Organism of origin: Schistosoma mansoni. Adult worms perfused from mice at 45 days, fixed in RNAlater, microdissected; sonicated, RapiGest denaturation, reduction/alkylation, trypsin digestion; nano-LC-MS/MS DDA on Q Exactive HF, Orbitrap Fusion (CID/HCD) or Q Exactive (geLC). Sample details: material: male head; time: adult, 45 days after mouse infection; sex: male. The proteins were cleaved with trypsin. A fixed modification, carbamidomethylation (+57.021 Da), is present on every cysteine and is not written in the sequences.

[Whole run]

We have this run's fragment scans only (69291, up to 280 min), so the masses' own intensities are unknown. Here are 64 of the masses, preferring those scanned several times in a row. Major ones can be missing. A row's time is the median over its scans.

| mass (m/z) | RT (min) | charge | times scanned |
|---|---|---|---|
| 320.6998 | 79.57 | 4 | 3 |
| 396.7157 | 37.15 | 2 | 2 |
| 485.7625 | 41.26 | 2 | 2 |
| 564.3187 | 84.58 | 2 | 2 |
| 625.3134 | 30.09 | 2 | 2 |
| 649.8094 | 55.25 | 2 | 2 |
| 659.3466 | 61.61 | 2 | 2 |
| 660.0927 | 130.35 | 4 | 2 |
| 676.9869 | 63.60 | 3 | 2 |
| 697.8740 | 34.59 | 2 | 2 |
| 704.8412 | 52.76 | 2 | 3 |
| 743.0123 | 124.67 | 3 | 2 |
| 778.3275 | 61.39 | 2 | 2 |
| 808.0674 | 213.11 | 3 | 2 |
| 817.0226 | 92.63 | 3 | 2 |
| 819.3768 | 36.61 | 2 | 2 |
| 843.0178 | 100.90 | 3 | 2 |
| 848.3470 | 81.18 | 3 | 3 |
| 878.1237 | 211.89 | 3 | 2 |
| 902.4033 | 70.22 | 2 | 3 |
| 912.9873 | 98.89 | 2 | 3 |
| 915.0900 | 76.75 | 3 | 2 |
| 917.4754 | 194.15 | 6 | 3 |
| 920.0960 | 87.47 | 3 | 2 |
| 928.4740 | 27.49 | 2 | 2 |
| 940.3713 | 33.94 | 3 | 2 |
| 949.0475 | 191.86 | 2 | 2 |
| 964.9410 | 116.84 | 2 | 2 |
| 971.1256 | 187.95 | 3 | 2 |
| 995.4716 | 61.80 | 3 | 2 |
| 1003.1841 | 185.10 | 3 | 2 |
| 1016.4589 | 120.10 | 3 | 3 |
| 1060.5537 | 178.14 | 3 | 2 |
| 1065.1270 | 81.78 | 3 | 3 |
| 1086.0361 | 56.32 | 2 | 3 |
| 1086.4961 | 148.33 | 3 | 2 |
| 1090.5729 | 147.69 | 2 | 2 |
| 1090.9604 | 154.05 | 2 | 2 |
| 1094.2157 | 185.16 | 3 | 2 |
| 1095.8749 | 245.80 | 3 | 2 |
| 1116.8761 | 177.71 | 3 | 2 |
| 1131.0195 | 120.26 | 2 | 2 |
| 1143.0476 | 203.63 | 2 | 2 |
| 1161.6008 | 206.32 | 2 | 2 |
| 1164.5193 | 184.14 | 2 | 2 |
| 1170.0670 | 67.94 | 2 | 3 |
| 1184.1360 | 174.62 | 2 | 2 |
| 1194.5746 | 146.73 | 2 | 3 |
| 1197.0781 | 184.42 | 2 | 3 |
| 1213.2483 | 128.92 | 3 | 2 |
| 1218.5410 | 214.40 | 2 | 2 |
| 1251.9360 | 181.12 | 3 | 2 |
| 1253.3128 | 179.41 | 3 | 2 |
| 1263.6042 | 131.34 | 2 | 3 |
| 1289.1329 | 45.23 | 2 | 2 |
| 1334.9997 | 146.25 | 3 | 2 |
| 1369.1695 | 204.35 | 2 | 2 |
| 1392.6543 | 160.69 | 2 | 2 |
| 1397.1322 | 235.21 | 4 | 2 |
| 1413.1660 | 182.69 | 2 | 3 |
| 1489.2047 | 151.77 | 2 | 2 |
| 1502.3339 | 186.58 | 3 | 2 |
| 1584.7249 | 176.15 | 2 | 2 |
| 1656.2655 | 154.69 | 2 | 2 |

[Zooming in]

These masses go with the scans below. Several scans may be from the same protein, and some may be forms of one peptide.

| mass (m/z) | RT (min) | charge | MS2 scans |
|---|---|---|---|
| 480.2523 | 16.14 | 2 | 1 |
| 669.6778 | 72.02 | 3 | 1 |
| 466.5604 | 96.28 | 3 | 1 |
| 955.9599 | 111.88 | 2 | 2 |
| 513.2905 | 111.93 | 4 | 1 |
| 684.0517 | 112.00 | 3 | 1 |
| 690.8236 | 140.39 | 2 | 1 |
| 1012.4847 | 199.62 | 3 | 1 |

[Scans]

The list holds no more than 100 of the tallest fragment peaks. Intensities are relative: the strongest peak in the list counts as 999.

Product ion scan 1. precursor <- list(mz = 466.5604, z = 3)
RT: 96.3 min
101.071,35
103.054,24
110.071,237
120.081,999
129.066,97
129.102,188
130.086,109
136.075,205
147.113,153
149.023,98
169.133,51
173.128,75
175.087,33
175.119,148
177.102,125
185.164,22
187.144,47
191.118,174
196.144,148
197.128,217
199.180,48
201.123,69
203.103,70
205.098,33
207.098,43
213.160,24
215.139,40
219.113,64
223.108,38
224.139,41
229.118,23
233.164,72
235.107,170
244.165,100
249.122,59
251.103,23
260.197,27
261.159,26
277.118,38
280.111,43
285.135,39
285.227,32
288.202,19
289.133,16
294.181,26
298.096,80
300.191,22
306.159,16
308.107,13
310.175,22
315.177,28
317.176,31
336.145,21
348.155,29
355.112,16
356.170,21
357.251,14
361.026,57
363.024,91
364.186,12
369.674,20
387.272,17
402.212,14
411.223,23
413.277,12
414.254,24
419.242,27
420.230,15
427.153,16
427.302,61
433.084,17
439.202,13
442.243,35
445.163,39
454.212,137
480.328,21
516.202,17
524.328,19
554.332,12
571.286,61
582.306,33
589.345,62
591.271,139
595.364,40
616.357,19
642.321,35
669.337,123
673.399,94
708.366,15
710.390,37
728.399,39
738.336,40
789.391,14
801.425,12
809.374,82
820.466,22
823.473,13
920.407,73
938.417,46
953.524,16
What each peak is: y1 +K 147.113, y2 +F 294.181, y3 +C 454.212, y4 +H 591.271, y5 +F 738.336, y5++ 369.674, y6 +A 809.374, y7 +E 938.417, y1-H2O 129.102, y1-NH3 130.086, y7-H2O 920.407, b2-H2O 224.139, b4-H2O 442.243, b5-H2O 571.286, b6-H2O 642.321, b7-H2O 789.391, a1 101.071, internal AFE 348.155, internal AFH 356.170, internal FHC 445.163, internal AFHC 516.202, imm(H) 110.071, imm(F) 120.081
Candidates, best first:
1. QIAFEAFHCFK [99%]
Apparently also in the isolation window: LTVEEIDAHLVR/3 at m/z 465.59, with y1 175.119, b2 215.139, y3 387.272, y4 524.328, y5 595.364, y6 710.390, y7 823.473

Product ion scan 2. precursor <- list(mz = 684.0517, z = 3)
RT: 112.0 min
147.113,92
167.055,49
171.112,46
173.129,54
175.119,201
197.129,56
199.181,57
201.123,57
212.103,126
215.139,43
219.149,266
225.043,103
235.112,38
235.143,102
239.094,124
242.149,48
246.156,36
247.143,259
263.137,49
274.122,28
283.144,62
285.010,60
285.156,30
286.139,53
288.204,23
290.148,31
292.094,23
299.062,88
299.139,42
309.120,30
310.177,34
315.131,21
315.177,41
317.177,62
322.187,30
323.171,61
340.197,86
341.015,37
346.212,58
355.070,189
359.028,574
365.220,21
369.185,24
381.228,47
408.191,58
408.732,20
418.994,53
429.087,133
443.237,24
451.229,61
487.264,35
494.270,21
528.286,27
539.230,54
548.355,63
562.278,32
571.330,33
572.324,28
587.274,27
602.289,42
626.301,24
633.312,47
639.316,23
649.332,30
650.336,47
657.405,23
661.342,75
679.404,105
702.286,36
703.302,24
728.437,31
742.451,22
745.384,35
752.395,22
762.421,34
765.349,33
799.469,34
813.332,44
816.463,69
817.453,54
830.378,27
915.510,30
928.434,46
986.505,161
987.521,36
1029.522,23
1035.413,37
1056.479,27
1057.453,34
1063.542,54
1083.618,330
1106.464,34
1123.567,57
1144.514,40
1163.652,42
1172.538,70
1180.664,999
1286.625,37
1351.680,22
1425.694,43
What each peak is: y1 +R 175.119, y2 +F 322.187, y4 +IL 548.355, y5 +M 679.404, y5++ 340.197, y6 +H 816.463, y6++ 408.732, y7 +V 915.510, y9 +PA 1083.618, y10 +P 1180.664, y14++ 817.453, b2 +VF 247.143, b3 +V 346.212, y10-NH3 1163.652, a2 219.149, internal VAN 285.156, internal PPAV 365.220
Candidates, best first:
1. VFVANPNKPPAVHMILFR [99%]

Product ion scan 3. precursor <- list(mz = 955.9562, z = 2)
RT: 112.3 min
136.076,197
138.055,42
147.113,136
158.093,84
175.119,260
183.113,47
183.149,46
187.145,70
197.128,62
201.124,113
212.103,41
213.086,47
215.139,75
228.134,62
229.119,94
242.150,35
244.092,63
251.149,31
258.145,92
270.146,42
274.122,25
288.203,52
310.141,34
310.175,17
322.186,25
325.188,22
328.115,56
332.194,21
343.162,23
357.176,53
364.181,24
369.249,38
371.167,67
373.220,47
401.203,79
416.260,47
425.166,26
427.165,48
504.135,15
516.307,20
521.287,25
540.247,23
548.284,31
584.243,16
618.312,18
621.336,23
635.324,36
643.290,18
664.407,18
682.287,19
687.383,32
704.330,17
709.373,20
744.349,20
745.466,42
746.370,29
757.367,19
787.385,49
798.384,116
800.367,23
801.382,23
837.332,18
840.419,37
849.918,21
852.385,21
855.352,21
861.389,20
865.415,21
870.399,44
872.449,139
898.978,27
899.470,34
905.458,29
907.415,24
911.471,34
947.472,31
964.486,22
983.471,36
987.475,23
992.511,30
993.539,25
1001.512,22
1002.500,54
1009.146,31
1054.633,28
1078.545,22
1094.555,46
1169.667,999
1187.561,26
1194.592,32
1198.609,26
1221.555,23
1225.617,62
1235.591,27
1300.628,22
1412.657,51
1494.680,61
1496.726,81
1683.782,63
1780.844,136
What each peak is: y1 +R 175.119, y6 618.312, y9 +SLS 905.458, y10 +S 992.511, y12 +TT 1194.592, b2 +DI 229.119, b3 +Q 357.176, y1-NH3 158.093, b7-H2O 800.367, a2 201.124
Candidates, best first:
1. DIQMTQTTSSLSASLGDR [55%]
Apparently also in the isolation window: MPPDDSASTVIYSCLQK/2 at m/z 956.45, with y1 147.113, y4 548.284, y6 798.384, y10 1198.609, y15 1683.782, y16 1780.844

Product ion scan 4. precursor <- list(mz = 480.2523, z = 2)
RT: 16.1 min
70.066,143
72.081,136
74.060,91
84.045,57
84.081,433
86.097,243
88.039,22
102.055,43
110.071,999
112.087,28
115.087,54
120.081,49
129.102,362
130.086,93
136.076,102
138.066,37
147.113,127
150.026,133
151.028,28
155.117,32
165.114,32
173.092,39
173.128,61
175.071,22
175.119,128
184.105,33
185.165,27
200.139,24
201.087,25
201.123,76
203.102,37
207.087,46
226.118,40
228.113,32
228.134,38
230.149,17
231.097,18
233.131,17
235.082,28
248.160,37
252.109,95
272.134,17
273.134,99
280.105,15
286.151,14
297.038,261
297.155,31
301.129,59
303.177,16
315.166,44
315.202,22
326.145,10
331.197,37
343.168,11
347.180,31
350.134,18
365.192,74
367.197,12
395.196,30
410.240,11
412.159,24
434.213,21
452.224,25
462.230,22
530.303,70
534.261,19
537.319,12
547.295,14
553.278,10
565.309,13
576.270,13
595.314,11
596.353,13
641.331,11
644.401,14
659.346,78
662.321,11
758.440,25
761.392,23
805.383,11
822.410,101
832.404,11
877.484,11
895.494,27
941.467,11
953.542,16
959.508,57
What each peak is: y1 +K 147.113, y2 +T 248.160, y3 +M(ox) 395.196, y5 +SI 595.314, b2 +HN 252.109, b3 +I 365.192, b4 +S 452.224, b5 +I 565.309, y1-H2O 129.102, y1-NH3 130.086, y2-H2O 230.149, y3-CH4SO 331.197, y6-CH4SO 644.401, y7-CH4SO 758.440, b2-NH3 235.082, b3-H2O 347.180, b4-H2O 434.213, b5-H2O 547.295, internal NIS-H2O 297.155, internal NIS 315.166, imm(T) 74.060, imm(K-NH3) 84.081, imm(L/I) 86.097, imm(H) 110.071
Candidates, best first:
1. HNISIM(ox)TK [99%]

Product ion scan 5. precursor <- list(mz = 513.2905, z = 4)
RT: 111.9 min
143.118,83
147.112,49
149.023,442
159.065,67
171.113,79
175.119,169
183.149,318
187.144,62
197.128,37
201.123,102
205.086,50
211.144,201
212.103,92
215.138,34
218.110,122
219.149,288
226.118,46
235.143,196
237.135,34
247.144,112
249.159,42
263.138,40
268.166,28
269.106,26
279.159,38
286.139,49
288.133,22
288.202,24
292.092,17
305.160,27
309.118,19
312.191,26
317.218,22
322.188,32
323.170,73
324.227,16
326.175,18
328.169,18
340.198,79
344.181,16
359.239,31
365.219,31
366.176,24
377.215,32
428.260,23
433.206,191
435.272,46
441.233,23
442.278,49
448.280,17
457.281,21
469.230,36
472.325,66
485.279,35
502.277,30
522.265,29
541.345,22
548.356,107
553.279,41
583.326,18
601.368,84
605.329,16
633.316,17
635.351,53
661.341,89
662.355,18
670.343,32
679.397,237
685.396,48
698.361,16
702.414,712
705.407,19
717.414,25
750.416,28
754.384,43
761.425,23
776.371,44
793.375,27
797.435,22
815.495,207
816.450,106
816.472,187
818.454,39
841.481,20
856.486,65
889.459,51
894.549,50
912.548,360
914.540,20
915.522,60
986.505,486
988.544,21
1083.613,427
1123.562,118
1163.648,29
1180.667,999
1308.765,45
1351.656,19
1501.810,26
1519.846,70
Same neutral mass as scan 2, at another charge and at about the same time. Recurring here: that scan's y2, y4, y5, y5++, y6, y7, y9 and y10.
What each peak is: y1 +R 175.119, y2 +F 322.188, y3 +L 435.272, y4 +I 548.356, y5 +M 679.397, y5++ 340.198, y6 +H 816.450, y7 +V 915.522, y9 +PA 1083.613, y10 +P 1180.667, y11 +K 1308.765, y13 +PN 1519.846, b2 +VF 247.144, y2-NH3 305.160, y10-NH3 1163.648, a2 219.149, internal PAV 268.166, internal PPAV 365.219, internal PPAVH 502.277, internal PPAVHM 633.316
Candidates, best first:
1. VFVANPNKPPAVHMILFR [99%]

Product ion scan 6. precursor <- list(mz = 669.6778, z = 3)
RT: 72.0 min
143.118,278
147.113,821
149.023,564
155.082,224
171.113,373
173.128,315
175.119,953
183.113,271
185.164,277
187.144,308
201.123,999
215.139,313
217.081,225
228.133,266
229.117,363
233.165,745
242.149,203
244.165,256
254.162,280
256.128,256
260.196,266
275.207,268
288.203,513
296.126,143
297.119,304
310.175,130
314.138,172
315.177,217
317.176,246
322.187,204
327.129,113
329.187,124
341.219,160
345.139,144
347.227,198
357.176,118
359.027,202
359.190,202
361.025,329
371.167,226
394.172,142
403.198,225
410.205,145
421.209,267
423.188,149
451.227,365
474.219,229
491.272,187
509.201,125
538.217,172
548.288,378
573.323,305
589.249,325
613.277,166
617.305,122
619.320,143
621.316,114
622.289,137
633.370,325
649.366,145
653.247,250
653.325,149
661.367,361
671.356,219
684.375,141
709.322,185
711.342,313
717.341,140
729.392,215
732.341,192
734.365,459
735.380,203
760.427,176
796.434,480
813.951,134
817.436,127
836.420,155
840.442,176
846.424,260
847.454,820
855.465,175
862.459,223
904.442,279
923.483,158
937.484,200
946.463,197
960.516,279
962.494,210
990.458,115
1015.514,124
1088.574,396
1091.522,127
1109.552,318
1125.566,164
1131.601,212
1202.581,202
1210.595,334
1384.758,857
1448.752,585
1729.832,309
What each peak is: nothing assigned
Candidates, best first: unassigned

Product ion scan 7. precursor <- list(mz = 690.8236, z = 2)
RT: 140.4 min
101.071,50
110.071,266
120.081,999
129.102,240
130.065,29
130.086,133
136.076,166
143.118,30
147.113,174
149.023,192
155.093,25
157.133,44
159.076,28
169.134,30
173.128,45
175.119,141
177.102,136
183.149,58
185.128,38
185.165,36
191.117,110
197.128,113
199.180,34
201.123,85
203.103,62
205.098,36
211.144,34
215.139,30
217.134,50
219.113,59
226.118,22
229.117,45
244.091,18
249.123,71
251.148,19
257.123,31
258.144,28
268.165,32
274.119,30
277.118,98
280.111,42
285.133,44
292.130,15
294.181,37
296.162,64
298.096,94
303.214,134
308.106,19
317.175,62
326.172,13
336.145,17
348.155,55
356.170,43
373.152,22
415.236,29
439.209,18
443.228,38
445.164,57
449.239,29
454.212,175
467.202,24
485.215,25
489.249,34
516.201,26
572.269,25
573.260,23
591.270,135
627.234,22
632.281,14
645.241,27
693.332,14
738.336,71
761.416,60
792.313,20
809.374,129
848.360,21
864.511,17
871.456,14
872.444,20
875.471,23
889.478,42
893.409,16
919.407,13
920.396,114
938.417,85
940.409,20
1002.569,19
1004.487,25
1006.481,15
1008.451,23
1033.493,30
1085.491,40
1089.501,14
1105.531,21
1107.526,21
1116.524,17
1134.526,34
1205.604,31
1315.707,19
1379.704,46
Against scan 1, this peptide measures about 17.03 Da lighter. Shared peaks include scan 1's y1, y2, y3, y4, y5, y6 and y7.
What each peak is: y1 +K 147.113, y2 +F 294.181, y3 +C 454.212, y4 +H 591.270, y5 +F 738.336, y6 +A 809.374, y7 +E 938.417, y8 +F 1085.491, b3 +(pyro)-QIA 296.162, b4 +F 443.228, b5 +E 572.269, y1-H2O 129.102, y1-NH3 130.086, y4-H2O 573.260, a2 197.128, a3 268.165, a4 415.236, internal IA-CO 157.133, internal IA 185.128, internal AF-CO 191.117, internal AF 219.113, internal FE-CO 249.123, internal FE 277.118, internal CF-CO 280.111, internal FH 285.133, internal HC 298.096, internal CF 308.106, internal AFE 348.155, internal AFH 356.170, internal FHC 445.164, internal EAFH 485.215, internal AFHC 516.201, imm(Q) 101.071, imm(H) 110.071, imm(F) 120.081
Candidates, best first:
1. (pyro)-QIAFEAFHCFK [99%]

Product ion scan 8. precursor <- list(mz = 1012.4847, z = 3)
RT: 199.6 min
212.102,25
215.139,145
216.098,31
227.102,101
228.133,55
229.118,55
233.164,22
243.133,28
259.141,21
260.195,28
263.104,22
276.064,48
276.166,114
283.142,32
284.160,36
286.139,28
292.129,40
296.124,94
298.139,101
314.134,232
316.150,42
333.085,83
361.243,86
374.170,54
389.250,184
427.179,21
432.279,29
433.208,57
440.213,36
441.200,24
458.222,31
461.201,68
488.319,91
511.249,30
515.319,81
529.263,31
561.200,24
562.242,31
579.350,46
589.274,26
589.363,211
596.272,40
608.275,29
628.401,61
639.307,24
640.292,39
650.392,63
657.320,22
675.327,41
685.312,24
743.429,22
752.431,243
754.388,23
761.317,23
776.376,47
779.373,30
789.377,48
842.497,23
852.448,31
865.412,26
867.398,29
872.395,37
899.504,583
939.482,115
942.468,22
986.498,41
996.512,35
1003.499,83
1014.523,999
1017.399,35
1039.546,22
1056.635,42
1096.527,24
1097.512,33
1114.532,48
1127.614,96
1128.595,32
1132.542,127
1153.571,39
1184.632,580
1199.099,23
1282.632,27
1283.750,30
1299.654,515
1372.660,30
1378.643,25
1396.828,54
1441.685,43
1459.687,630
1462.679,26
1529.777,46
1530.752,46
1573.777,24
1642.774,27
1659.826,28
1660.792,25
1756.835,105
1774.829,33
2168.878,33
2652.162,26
What each peak is: y2 +LK 260.195, y3 +T 361.243, y4 +A 432.279, y5 +F 579.350, y6 +A 650.392, y8 +SD 852.448, y9 +S 939.482, y11 +DV 1153.571, y15 1529.777, b3 +SPE 314.134, b4 +F 461.201, b7 +YQL 865.412, y12-H2O 1282.632, b3-H2O 296.124, a3 286.139, a4 433.208
Candidates, best first:
1. SPEFYQLFEHVQGTAFDVSSDAFATLK at M+1 [75%]
2. SPEFYQLFEHVQ(deam)GTAFDVSSDAFATLK [10%]

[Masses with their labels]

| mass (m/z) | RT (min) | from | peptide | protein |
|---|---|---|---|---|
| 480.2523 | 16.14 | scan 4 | HNISIM(ox)TK | Calcium-binding protein 39-like (G4VB16) |
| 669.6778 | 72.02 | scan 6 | unknown | - |
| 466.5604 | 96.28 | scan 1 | QIAFEAFHCFK | Calcium-binding protein 39-like (G4VB16) |
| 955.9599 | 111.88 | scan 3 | DIQMTQTTSSLSASLGDR (uncertain) | - |
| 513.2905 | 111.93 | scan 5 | VFVANPNKPPAVHMILFR | Calcium-binding protein 39-like (G4VB16) |
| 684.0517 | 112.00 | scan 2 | VFVANPNKPPAVHMILFR | Calcium-binding protein 39-like (G4VB16) |
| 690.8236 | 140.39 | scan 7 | (pyro)-QIAFEAFHCFK | Calcium-binding protein 39-like (G4VB16) |
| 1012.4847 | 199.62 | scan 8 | SPEFYQLFEHVQGTAFDVSSDAFATLK at M+1 (uncertain) | Calcium-binding protein 39-like (G4VB16) |

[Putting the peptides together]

- Scans 1, 2, 4, 5, 7 and 8: 4 peptides of Calcium-binding protein 39-like (G4VB16). These scans cover residues 177-203, 255-262 and 283-311 of its 359 residues.